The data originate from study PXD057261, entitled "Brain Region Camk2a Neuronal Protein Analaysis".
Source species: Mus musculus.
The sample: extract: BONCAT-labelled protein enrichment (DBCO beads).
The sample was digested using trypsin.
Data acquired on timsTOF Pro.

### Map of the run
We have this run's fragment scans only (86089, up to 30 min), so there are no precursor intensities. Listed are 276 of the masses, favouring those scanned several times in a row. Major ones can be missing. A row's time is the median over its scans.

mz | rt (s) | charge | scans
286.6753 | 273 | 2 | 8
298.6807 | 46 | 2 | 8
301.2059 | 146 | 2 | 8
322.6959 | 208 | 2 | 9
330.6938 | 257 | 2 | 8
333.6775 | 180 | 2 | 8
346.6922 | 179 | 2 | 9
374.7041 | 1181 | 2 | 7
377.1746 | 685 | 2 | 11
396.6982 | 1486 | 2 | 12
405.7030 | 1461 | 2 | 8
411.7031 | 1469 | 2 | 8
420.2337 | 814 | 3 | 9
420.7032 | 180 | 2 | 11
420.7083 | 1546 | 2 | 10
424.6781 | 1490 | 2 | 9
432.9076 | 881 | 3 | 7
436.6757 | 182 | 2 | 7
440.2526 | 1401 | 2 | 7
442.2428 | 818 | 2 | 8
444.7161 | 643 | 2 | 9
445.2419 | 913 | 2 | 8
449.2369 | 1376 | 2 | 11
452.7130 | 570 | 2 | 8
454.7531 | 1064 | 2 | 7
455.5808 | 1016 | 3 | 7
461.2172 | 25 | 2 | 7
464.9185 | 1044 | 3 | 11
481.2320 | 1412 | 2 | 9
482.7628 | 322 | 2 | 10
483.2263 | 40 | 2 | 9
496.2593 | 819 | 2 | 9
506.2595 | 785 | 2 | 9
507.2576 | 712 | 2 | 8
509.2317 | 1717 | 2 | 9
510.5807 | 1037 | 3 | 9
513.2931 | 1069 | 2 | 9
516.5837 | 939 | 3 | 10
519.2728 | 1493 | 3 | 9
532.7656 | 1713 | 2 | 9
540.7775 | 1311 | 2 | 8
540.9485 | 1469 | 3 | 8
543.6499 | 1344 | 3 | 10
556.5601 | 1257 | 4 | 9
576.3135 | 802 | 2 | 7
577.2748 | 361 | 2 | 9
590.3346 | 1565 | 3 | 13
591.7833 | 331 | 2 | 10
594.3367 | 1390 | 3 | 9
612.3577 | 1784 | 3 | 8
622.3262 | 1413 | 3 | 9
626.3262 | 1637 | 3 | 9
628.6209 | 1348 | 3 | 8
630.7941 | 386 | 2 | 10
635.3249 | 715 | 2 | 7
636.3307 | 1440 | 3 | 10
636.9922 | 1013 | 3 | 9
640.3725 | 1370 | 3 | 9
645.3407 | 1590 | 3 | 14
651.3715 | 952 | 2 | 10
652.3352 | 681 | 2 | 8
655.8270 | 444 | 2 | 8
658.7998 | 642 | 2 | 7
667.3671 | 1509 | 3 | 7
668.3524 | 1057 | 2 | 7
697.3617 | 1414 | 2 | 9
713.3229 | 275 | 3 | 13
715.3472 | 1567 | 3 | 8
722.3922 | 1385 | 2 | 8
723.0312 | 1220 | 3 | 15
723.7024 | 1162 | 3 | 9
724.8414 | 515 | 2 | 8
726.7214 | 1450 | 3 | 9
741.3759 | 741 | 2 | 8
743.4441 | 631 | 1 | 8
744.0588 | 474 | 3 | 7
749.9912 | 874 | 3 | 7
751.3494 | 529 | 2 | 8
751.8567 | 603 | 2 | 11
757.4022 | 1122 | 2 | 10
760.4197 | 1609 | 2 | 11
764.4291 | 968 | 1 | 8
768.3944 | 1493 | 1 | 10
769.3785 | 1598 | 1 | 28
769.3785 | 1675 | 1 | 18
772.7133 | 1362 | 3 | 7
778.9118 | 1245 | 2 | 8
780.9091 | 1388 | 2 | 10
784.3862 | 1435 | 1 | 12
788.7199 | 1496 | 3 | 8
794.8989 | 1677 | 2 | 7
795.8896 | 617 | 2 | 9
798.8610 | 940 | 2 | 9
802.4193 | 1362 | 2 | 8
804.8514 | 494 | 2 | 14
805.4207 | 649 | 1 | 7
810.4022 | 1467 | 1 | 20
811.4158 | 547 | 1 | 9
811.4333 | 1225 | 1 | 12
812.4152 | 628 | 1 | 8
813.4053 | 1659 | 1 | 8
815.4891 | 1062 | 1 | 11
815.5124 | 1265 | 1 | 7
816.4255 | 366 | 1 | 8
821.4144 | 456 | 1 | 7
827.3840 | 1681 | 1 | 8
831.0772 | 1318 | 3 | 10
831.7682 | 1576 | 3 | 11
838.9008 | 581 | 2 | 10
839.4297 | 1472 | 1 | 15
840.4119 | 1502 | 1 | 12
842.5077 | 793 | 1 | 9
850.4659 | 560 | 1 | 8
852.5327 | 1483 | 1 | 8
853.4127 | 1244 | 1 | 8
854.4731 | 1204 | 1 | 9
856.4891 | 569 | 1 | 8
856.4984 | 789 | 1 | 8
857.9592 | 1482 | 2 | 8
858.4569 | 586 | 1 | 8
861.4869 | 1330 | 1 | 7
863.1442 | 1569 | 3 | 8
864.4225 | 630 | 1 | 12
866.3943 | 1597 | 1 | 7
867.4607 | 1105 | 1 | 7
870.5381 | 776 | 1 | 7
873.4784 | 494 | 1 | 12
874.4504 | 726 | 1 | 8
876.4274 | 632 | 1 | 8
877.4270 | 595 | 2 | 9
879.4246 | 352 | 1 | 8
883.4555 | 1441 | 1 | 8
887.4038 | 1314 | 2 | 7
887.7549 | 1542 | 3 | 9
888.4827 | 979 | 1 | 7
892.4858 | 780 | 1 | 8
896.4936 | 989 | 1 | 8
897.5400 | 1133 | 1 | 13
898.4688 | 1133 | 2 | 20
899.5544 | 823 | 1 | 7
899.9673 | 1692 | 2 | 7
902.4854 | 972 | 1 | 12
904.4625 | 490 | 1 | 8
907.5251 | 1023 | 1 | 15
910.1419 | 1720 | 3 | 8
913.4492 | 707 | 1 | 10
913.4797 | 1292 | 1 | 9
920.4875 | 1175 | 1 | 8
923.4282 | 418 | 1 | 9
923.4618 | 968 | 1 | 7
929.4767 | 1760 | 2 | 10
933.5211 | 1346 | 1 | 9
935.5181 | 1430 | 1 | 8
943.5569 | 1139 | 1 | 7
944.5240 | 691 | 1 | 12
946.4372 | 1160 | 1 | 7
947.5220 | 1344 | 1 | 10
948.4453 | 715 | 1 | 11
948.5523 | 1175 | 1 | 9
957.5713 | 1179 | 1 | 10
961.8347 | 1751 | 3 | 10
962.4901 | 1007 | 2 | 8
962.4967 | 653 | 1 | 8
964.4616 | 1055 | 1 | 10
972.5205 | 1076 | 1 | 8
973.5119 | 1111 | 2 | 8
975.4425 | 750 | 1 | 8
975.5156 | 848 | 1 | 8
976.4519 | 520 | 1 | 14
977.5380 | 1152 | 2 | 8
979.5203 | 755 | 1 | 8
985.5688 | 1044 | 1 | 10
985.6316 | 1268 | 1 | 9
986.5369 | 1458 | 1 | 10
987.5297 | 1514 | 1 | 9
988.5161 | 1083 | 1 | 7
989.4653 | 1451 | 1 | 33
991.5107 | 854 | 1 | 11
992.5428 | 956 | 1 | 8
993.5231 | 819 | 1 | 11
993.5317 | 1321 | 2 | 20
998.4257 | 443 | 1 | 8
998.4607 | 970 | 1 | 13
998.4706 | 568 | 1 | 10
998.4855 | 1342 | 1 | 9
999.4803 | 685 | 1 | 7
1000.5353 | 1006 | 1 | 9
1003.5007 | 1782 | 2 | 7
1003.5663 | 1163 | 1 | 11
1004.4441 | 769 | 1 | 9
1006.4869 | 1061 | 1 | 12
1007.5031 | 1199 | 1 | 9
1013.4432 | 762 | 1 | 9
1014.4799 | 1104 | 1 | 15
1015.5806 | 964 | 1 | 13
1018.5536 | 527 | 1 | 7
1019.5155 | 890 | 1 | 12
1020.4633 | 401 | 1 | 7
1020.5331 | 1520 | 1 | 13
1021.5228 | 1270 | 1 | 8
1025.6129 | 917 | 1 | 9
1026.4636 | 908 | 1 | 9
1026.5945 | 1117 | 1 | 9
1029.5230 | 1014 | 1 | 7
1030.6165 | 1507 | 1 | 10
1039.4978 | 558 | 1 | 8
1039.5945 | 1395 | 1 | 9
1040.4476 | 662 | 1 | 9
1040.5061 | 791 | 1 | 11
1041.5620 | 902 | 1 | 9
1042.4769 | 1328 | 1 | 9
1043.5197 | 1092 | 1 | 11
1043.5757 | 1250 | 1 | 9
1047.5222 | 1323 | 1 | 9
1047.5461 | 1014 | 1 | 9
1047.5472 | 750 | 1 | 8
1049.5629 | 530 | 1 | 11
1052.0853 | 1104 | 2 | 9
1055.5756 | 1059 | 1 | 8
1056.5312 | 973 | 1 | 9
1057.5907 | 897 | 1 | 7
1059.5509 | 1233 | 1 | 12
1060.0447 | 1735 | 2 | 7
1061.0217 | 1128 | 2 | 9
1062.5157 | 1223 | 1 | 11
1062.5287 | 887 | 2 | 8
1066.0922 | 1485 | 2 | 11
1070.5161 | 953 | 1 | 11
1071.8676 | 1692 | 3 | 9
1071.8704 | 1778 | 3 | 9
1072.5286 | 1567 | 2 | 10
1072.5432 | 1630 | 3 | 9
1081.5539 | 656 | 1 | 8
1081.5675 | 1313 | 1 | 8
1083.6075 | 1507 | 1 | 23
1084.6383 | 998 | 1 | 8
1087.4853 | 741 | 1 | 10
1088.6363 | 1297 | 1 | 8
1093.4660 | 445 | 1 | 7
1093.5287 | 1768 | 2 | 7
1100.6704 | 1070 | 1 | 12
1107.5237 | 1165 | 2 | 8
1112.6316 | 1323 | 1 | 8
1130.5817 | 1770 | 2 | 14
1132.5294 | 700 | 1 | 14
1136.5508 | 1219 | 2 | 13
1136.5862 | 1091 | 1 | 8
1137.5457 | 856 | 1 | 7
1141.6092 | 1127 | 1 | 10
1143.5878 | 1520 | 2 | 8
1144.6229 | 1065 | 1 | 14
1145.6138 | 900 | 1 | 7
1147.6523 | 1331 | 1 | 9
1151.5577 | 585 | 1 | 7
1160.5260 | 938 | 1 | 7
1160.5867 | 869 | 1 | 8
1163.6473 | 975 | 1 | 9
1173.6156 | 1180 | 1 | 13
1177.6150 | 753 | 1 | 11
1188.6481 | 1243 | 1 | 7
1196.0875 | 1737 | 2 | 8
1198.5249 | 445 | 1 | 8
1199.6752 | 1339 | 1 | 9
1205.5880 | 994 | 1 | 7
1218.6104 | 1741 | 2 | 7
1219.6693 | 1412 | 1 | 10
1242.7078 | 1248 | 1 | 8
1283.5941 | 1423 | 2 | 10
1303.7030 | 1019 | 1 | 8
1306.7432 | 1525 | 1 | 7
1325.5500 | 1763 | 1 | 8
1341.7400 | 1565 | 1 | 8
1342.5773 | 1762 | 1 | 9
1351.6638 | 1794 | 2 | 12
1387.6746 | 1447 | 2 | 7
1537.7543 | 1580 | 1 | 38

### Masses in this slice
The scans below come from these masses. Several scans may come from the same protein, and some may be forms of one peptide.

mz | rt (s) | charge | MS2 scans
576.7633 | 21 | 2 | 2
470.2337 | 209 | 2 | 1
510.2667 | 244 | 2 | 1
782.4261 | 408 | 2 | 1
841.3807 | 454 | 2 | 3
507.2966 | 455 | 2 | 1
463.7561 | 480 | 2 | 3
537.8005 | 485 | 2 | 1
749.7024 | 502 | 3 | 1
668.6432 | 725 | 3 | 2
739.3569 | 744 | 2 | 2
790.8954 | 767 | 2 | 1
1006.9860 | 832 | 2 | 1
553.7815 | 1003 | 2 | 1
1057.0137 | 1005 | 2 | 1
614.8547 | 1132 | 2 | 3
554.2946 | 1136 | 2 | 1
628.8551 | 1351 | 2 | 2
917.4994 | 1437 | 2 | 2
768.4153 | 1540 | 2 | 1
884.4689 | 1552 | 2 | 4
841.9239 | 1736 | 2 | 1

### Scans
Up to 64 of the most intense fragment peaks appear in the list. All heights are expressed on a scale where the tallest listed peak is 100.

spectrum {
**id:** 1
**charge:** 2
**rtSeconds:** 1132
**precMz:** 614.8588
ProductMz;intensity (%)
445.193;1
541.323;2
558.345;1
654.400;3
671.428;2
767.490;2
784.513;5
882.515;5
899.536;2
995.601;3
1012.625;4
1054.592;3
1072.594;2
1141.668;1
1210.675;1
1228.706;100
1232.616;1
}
Proposed sequence: SEIDLLNIRR
Certainty: 0.99
Source protein: Annexin A6 (Anxa6, P14824)
Annotated peaks: 445.193: b4; 541.323: y4-NH3; 558.345: y4; 654.400: y5-NH3; 671.428: y5; 767.490: y6-NH3; 784.513: y6; 882.515: y7-NH3; 899.536: y7; 995.601: y8-NH3; 1012.625: y8; 1054.592: b9; 1141.668: y9; 1228.706: p

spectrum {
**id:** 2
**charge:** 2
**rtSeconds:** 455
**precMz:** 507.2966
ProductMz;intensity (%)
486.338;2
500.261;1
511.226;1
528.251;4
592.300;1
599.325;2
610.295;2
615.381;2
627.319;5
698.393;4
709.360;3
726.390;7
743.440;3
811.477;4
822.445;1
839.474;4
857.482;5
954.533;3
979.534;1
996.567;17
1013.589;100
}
Proposed sequence: RNQEVVLR
Certainty: 0.99
Source protein: Kinesin-like protein KIF21A (Kif21a, Q9QXL2)
Annotated peaks: 486.338: y4; 511.226: b4-NH3; 528.251: b4; 599.325: a5; 610.295: b5-NH3; 615.381: y5; 627.319: b5; 698.393: a6; 709.360: b6-NH3; 726.390: b6; 743.440: y6; 811.477: a7; 822.445: b7-NH3; 839.474: b7; 857.482: y7; 1013.589: p

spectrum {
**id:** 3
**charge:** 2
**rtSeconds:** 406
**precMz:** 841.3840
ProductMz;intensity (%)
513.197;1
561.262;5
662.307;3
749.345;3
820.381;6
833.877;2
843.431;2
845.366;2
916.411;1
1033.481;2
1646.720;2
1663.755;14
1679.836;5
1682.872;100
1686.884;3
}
Proposed sequence: QSSGSTTNVASTPSDSR
Certainty: 0.90
Source protein: a variant or close relative of CLIP-associating protein 1 (Clasp1, Q80TV8)
Annotated peaks: 561.262: y5; 662.307: y6; 749.345: y7; 820.381: y8; 845.366: b9-NH3; 916.411: b10-NH3; 1033.481: y10

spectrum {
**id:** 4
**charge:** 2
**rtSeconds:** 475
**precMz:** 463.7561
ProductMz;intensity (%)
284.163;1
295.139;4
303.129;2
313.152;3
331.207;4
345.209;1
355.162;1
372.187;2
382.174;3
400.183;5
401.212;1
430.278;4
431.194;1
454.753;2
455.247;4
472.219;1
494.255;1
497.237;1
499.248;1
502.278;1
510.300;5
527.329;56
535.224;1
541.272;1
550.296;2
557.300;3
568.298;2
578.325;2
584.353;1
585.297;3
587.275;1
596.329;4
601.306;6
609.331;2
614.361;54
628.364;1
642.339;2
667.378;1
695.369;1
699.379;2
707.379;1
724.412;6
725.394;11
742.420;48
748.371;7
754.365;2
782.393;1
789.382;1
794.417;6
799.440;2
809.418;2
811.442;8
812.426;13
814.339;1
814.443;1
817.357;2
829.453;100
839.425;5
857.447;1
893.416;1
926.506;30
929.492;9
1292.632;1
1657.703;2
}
Proposed sequence: QSPSPAALR
Certainty: 0.90
Source protein: Uncharacterized protein (A230052G05Rik, Q8C546)
Annotated peaks: 295.139: b3-H2O; 313.152: b3; 372.187: a4; 382.174: b4-H2O; 400.183: b4; 430.278: y4; 454.753: p-H2O++; 455.247: p-NH3++; 497.237: b5; 510.300: y5-NH3; 527.329: y5; 614.361: y6; 926.506: p

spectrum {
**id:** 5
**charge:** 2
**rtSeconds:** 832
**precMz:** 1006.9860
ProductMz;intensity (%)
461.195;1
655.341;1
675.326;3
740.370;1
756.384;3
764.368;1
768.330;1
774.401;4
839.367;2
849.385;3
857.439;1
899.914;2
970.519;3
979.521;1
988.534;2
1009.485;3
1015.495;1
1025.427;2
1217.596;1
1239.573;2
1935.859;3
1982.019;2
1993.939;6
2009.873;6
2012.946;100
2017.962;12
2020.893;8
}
Proposed sequence: TLTSSGQVTLGEAC[+57.0215]SASTSR
Certainty: 0.90
Source protein: Kinesin-like protein KIF21A (Kif21a, Q9QXL2)
Annotated peaks: 675.326: b7; 756.384: b8-H2O; 768.330: y7; 774.401: b8; 839.367: y8; 849.385: y17++; 857.439: b9-H2O; 899.914: y18++; 970.519: b10-H2O; 988.534: b10; 1025.427: y10; 1239.573: y12; 2012.946: p

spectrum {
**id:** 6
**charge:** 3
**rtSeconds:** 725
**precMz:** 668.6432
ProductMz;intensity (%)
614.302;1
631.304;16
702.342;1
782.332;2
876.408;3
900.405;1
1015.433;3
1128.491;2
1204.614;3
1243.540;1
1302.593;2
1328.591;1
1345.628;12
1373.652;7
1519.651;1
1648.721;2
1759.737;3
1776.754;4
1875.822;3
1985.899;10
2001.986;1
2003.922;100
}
Proposed sequence: KVQEEVDIDMDAPETER
Certainty: 0.40
Annotated peaks: 631.304: y5; 702.342: y6; 1302.593: b11; 1345.628: a12; 1373.652: b12; 1519.651: y13; 1648.721: y14; 1759.737: y15-NH3; 1776.754: y15; 1875.822: y16; 2003.922: p

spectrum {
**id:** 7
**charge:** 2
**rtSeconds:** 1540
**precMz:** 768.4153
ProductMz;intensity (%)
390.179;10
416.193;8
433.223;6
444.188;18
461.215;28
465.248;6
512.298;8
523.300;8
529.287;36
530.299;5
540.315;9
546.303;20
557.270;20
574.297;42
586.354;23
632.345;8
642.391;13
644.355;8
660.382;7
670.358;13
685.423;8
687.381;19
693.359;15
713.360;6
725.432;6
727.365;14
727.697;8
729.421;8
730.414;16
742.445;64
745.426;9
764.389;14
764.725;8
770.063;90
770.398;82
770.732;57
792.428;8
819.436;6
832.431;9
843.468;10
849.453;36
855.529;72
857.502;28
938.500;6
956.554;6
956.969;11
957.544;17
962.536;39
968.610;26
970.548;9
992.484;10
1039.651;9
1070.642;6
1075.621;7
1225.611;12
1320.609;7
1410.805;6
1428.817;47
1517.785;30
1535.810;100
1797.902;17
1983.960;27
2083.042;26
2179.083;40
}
Proposed sequence: no peptide assigned

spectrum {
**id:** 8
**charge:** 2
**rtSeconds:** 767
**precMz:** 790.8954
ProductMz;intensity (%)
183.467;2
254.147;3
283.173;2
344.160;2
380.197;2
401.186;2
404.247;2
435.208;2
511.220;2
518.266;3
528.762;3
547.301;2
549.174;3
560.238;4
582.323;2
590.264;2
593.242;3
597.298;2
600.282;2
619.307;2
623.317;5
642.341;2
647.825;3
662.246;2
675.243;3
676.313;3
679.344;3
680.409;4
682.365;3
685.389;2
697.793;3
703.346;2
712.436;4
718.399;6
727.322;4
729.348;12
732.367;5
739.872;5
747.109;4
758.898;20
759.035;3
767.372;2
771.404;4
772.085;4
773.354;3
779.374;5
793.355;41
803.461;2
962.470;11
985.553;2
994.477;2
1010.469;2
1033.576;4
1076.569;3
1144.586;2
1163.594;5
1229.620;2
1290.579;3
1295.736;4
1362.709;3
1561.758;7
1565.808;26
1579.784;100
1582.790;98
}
Proposed sequence: AM[+15.9949]VTSLEDSLNKEK
Certainty: 0.90
Source protein: Nucleoprotein TPR (Tpr, F6ZDS4)
Annotated peaks: 254.147: b3-CH4SO; 401.186: b4-H2O; 404.247: y3; 619.307: b6; 623.317: y11-H2O++; 718.399: y6; 962.470: y8; 1362.709: y12

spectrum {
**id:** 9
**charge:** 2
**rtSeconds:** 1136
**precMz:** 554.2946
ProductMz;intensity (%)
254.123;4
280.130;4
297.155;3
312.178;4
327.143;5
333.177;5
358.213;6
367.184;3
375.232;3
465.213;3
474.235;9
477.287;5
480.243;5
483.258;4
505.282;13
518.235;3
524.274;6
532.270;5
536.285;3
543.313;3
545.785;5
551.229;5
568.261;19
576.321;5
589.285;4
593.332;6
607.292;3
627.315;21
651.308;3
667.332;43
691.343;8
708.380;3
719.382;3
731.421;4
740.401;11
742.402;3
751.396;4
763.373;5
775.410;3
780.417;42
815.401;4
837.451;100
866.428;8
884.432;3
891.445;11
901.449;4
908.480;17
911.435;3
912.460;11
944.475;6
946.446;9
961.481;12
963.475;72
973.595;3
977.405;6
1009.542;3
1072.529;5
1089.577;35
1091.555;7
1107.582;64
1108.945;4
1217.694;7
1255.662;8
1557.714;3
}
Proposed sequence: [+27.9949]-NKPLFFADK
Certainty: 0.65
Other contenders: NK[+27.9949]PLFFADK (prob. 0.05)
Localization is not certain.
Source protein: Annexin A6 (Anxa6, P14824), if the peptide is right
Annotated peaks (first sequence): 333.177: y3; 358.213: int(PLF); 480.243: y4; 505.282: int(PLFF); 545.785: p-NH3++; 576.321: int(PLFFA); 627.315: y5; 691.343: int(PLFFAD); 740.401: y6; 775.410: b6; 837.451: y7; 961.481: b8; 1107.582: p

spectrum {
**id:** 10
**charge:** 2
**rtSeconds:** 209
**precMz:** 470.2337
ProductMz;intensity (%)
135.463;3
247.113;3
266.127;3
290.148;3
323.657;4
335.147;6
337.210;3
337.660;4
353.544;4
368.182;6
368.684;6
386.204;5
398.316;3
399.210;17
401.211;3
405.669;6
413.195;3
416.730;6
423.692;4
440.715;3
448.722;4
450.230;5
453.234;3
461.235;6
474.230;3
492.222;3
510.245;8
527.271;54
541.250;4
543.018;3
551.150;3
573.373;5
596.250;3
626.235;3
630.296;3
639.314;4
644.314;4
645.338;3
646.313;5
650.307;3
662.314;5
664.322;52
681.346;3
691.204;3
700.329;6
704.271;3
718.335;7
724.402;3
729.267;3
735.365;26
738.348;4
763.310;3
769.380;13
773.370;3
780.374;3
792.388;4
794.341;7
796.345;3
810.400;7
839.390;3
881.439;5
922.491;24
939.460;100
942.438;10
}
Proposed sequence: GFAHQHSR
Certainty: 0.99
Source protein: Serine/threonine-protein kinase 25 (Stk25, Q9Z2W1)
Annotated peaks: 323.657: y5-H2O++; 368.182: y6++; 399.210: y3; 413.195: b4; 510.245: y4-NH3; 527.271: y4; 541.250: b5; 646.313: y5-H2O; 664.322: y5; 718.335: y6-NH3; 735.365: y6; 939.460: p

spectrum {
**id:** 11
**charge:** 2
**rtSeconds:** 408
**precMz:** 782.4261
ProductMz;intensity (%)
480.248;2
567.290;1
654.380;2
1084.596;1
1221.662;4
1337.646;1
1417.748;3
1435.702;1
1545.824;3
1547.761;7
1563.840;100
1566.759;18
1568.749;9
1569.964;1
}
Proposed sequence: GTALHSSQKPAEPIK
Certainty: 0.90
Source protein: Serine/threonine-protein kinase 25 (Stk25, Q9Z2W1)
Annotated peaks: 480.248: b5; 567.290: b6; 654.380: y6; 1084.596: y10; 1221.662: y11; 1417.748: b14; 1563.840: p

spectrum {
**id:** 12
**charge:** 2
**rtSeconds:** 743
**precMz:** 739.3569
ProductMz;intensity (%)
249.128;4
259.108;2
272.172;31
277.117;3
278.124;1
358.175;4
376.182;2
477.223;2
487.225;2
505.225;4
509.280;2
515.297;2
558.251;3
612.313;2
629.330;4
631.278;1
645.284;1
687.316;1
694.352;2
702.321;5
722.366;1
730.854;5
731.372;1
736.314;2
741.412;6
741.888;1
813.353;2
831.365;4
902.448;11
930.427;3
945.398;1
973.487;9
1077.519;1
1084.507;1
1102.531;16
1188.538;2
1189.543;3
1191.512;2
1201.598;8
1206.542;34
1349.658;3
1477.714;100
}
Proposed sequence: EFVEAC[+57.0215]LNKDPR
Certainty: 0.99
Source protein: Serine/threonine-protein kinase 25 (Stk25, Q9Z2W1)
Annotated peaks: 249.128: a2; 259.108: b2-H2O; 272.172: y2; 277.117: b2; 358.175: b3-H2O; 376.182: b3; 487.225: b4-H2O; 505.225: b4; 515.297: y4; 558.251: b5-H2O; 612.313: y5-NH3; 629.330: y5; 730.854: p-NH3++; 831.365: b7-H2O; 902.448: y7; 945.398: b8-H2O; 973.487: y8; 1084.507: y9-H2O; 1102.531: y9; 1188.538: b10-H2O; 1201.598: y10; 1206.542: b10; 1477.714: p

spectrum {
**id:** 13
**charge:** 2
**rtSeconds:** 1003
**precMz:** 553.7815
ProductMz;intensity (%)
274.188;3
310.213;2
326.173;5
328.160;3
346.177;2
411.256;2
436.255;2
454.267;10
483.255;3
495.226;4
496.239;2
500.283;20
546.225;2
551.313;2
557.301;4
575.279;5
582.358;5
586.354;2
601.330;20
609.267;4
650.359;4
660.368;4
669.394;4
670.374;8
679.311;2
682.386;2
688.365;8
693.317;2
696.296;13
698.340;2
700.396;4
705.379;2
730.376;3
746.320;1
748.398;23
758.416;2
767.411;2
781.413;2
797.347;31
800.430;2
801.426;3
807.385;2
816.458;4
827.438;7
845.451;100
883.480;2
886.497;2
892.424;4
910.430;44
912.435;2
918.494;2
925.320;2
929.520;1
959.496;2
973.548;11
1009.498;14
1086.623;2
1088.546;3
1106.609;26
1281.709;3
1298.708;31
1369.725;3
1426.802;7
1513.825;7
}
Proposed sequence: PVITSNC[+57.0215]TSK
Certainty: 0.99
Source protein: CLIP-associating protein 1 (Clasp1, Q80TV8)
Annotated peaks: 310.213: b3; 411.256: b4; 495.226: y4; 609.267: y5; 696.296: y6; 797.347: y7; 892.424: y8-H2O; 910.430: y8; 1009.498: y9

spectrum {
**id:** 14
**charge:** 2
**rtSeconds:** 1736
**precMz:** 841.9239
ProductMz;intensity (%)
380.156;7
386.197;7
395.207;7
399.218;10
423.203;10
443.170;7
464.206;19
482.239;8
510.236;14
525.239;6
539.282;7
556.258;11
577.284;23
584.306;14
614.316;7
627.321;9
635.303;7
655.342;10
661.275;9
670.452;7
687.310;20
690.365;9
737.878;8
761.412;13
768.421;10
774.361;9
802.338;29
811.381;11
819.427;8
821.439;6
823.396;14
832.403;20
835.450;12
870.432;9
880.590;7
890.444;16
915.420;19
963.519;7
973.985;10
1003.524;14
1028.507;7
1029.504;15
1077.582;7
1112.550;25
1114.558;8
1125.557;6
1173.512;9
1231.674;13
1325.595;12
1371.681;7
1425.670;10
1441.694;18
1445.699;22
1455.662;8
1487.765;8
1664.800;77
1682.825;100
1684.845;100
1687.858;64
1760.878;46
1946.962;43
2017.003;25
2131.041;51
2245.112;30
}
Proposed sequence: LQVGQELIDYFSDR
Certainty: 0.90
Source protein: CLIP-associating protein 1 (Clasp1, Q80TV8)
Annotated peaks: 655.342: b6; 687.310: y5; 768.421: b7; 802.338: y6; 915.420: y7; 1028.507: y8; 1325.595: y11-NH3; 1441.694: y12

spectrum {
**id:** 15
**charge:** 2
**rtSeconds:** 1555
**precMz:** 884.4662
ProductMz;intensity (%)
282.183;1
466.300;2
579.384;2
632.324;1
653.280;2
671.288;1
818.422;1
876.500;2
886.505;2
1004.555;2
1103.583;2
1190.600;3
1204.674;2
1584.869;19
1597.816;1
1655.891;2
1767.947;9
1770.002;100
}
Proposed sequence: GIGTDEATIIDIVTH[+57.0215]R
Certainty: 0.30
Source protein: Annexin A6 (Anxa6, P14824), if the peptide is right
Annotated peaks: 1597.816: y14

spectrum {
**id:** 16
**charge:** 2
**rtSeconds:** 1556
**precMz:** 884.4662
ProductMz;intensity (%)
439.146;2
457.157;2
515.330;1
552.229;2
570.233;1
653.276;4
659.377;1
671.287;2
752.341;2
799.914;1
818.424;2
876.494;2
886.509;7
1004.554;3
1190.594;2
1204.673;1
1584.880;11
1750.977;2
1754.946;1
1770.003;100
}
Proposed sequence: none found

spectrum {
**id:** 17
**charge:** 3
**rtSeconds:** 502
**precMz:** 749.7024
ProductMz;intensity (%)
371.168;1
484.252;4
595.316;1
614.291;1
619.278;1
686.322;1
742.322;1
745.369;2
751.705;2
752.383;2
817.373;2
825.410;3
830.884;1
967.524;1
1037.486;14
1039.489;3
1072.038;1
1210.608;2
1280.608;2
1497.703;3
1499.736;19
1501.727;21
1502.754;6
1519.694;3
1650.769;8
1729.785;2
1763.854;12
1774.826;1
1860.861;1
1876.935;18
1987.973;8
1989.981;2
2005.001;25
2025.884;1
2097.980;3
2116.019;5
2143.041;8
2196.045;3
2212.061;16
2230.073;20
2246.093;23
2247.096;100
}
Proposed sequence: NQQLINQQKDPDTEEYRK
Certainty: 0.90
Source protein: Nucleoprotein TPR (Tpr, F6ZDS4)
Annotated peaks: 371.168: b3; 484.252: b4; 595.316: y4; 817.373: y13-NH3++; 825.410: y6; 1037.486: y8; 1210.608: b10; 1280.608: y10; 1519.694: y12-NH3; 1650.769: y13; 1763.854: y14; 1876.935: y15; 1987.973: y16-NH3; 2005.001: y16; 2116.019: y17-NH3; 2247.096: p

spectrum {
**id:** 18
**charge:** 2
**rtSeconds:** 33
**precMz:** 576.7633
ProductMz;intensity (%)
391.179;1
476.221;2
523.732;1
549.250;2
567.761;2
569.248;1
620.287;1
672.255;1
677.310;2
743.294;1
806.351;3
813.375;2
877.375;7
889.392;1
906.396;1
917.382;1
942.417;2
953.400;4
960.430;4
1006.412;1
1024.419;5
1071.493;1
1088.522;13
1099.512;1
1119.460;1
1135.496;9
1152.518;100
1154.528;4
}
Proposed sequence: KAM[+15.9949]EGAGTDEK
Certainty: 0.99
Source protein: Annexin A6 (Anxa6, P14824)
Annotated peaks: 391.179: y3; 476.221: b4; 549.250: y5; 567.761: p-H2O++; 620.287: y6; 677.310: y7; 806.351: y8; 813.375: b9-CH4SO; 877.375: b9; 889.392: y9-CH4SO; 942.417: b10-CH4SO; 953.400: y9; 960.430: y10-CH4SO; 1006.412: b10; 1024.419: y10; 1152.518: p

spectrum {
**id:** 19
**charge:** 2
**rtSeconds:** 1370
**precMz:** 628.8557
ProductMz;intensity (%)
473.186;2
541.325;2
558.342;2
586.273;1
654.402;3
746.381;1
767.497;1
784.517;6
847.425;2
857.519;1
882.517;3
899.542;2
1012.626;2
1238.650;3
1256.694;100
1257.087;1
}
Against scan 1, the neutral mass is about 27.99 Da heavier. Recurring here: scan 1's y4, y6, y7 and y8. Shifted by that mass: that scan's b4 to 473.186.
Proposed sequence: [+27.9949]-SEIDLLNIRR
Certainty: 0.85
Source protein: Annexin A6 (Anxa6, P14824)
Annotated peaks: 473.186: b4; 541.325: y4-NH3; 558.342: y4; 586.273: b5; 654.402: y5-NH3; 767.497: y6-NH3; 784.517: y6; 882.517: y7-NH3; 899.542: y7; 1012.626: y8; 1256.694: p

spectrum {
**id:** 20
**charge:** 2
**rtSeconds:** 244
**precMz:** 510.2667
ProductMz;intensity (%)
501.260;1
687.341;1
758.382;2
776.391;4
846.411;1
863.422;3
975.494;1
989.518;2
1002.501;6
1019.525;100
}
Proposed sequence: RSPTGSTASR
Certainty: 0.90
Source protein: CLIP-associating protein 1 (Clasp1, Q80TV8)
Annotated peaks: 501.260: p-H2O++; 687.341: b7; 758.382: b8; 776.391: y8; 846.411: y9-NH3; 863.422: y9; 1019.525: p

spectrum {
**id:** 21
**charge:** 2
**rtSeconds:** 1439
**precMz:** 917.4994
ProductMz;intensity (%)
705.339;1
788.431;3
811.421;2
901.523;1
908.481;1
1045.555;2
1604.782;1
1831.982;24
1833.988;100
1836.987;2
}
Proposed sequence: SQC[+57.0215]LSTLVRPVFGELK
Certainty: 0.60
Other contenders: VLGFC[+57.0215]QLNLPSGKFPR selected as M+1 (prob. 0.15)
More than one sequence is compatible with the scan.
Source protein: Serine/threonine-protein kinase 25 (Stk25, Q9Z2W1), if the peptide is right
Annotated peaks (first sequence): 908.481: p-H2O++; 1045.555: b9; 1833.988: p

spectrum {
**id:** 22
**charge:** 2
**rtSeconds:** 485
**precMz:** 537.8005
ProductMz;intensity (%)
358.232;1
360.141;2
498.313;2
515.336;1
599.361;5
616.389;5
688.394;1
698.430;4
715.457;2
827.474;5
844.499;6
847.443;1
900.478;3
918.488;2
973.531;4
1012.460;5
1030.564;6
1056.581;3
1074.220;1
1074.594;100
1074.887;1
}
Proposed sequence: TEEVTALRR
Certainty: 0.99
Source protein: Kinesin-like protein KIF21A (Kif21a, Q9QXL2)
Annotated peaks: 358.232: y6++; 360.141: b3; 498.313: y4-NH3; 515.336: y4; 599.361: y5-NH3; 616.389: y5; 698.430: y6-NH3; 715.457: y6; 827.474: y7-NH3; 844.499: y7; 900.478: b8; 1074.594: p

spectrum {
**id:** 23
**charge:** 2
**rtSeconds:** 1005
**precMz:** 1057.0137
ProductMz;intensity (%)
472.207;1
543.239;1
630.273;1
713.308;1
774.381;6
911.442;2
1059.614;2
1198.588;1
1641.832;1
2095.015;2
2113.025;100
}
Proposed sequence: AAEEAASTLASSIHPEQC[+57.0215]IK
Certainty: 0.90
Source protein: CLIP-associating protein 1 (Clasp1, Q80TV8)
Annotated peaks: 472.207: b5; 543.239: b6; 630.273: b7; 713.308: b8-H2O; 774.381: y6; 911.442: y7; 1198.588: y10; 1641.832: y15; 2113.025: p

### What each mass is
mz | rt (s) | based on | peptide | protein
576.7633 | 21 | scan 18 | KAM[+15.9949]EGAGTDEK | Anxa6
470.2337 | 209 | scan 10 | GFAHQHSR | Stk25
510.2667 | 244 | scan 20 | RSPTGSTASR | Clasp1
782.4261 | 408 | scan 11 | GTALHSSQKPAEPIK | Stk25
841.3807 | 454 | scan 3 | QSSGSTTNVASTPSDSR | a variant or close relative of Clasp1
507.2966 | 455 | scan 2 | RNQEVVLR | Kif21a
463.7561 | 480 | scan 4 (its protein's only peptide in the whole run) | QSPSPAALR | Uncharacterized protein (Q8C546) (rests on one peptide)
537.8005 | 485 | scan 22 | TEEVTALRR | Kif21a
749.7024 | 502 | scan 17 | NQQLINQQKDPDTEEYRK | Tpr
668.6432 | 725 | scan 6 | KVQEEVDIDMDAPETER (only a guess) | -
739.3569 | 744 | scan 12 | EFVEAC[+57.0215]LNKDPR | Stk25
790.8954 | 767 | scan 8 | AM[+15.9949]VTSLEDSLNKEK | Tpr
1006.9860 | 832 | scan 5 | TLTSSGQVTLGEAC[+57.0215]SASTSR | Kif21a
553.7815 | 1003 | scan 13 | PVITSNC[+57.0215]TSK | Clasp1
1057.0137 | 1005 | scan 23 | AAEEAASTLASSIHPEQC[+57.0215]IK | Clasp1
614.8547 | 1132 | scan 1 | SEIDLLNIRR | Anxa6
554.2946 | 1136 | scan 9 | [+27.9949]-NKPLFFADK (uncertain) | Anxa6, if the peptide is right
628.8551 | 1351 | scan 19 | [+27.9949]-SEIDLLNIRR | Anxa6
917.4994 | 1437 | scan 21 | SQC[+57.0215]LSTLVRPVFGELK (uncertain) | Stk25, if the peptide is right
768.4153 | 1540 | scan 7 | unassigned | -
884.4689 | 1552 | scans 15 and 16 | GIGTDEATIIDIVTH[+57.0215]R (only a guess) | Anxa6, if the peptide is right
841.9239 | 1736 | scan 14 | LQVGQELIDYFSDR | Clasp1

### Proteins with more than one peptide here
- Scans 1, 18 and 19: 2 peptides of Annexin A6 (Anxa6, P14824). These scans cover residues 446-456 and 630-639 of its 673 residues. Scans 9 and 15 may belong here too.
- Scans 2, 5 and 22: 3 peptides of Kinesin-like protein KIF21A (Kif21a, Q9QXL2). These scans cover residues 819-826, 829-837 and 1422-1441 of its 1672 residues.
- Scans 3, 13, 14, 20 and 23: 5 peptides of CLIP-associating protein 1 (Clasp1, Q80TV8) or of its close relatives.
- Scans 8 and 17: 2 peptides of Nucleoprotein TPR (Tpr, F6ZDS4). These scans cover residues 1041-1054 and 1413-1430 of its 2431 residues.
- Scans 10, 11 and 12: 3 peptides of Serine/threonine-protein kinase 25 (Stk25, Q9Z2W1). These scans cover residues 6-13, 245-256 and 336-350 of its 426 residues. Scan 21 may belong here too.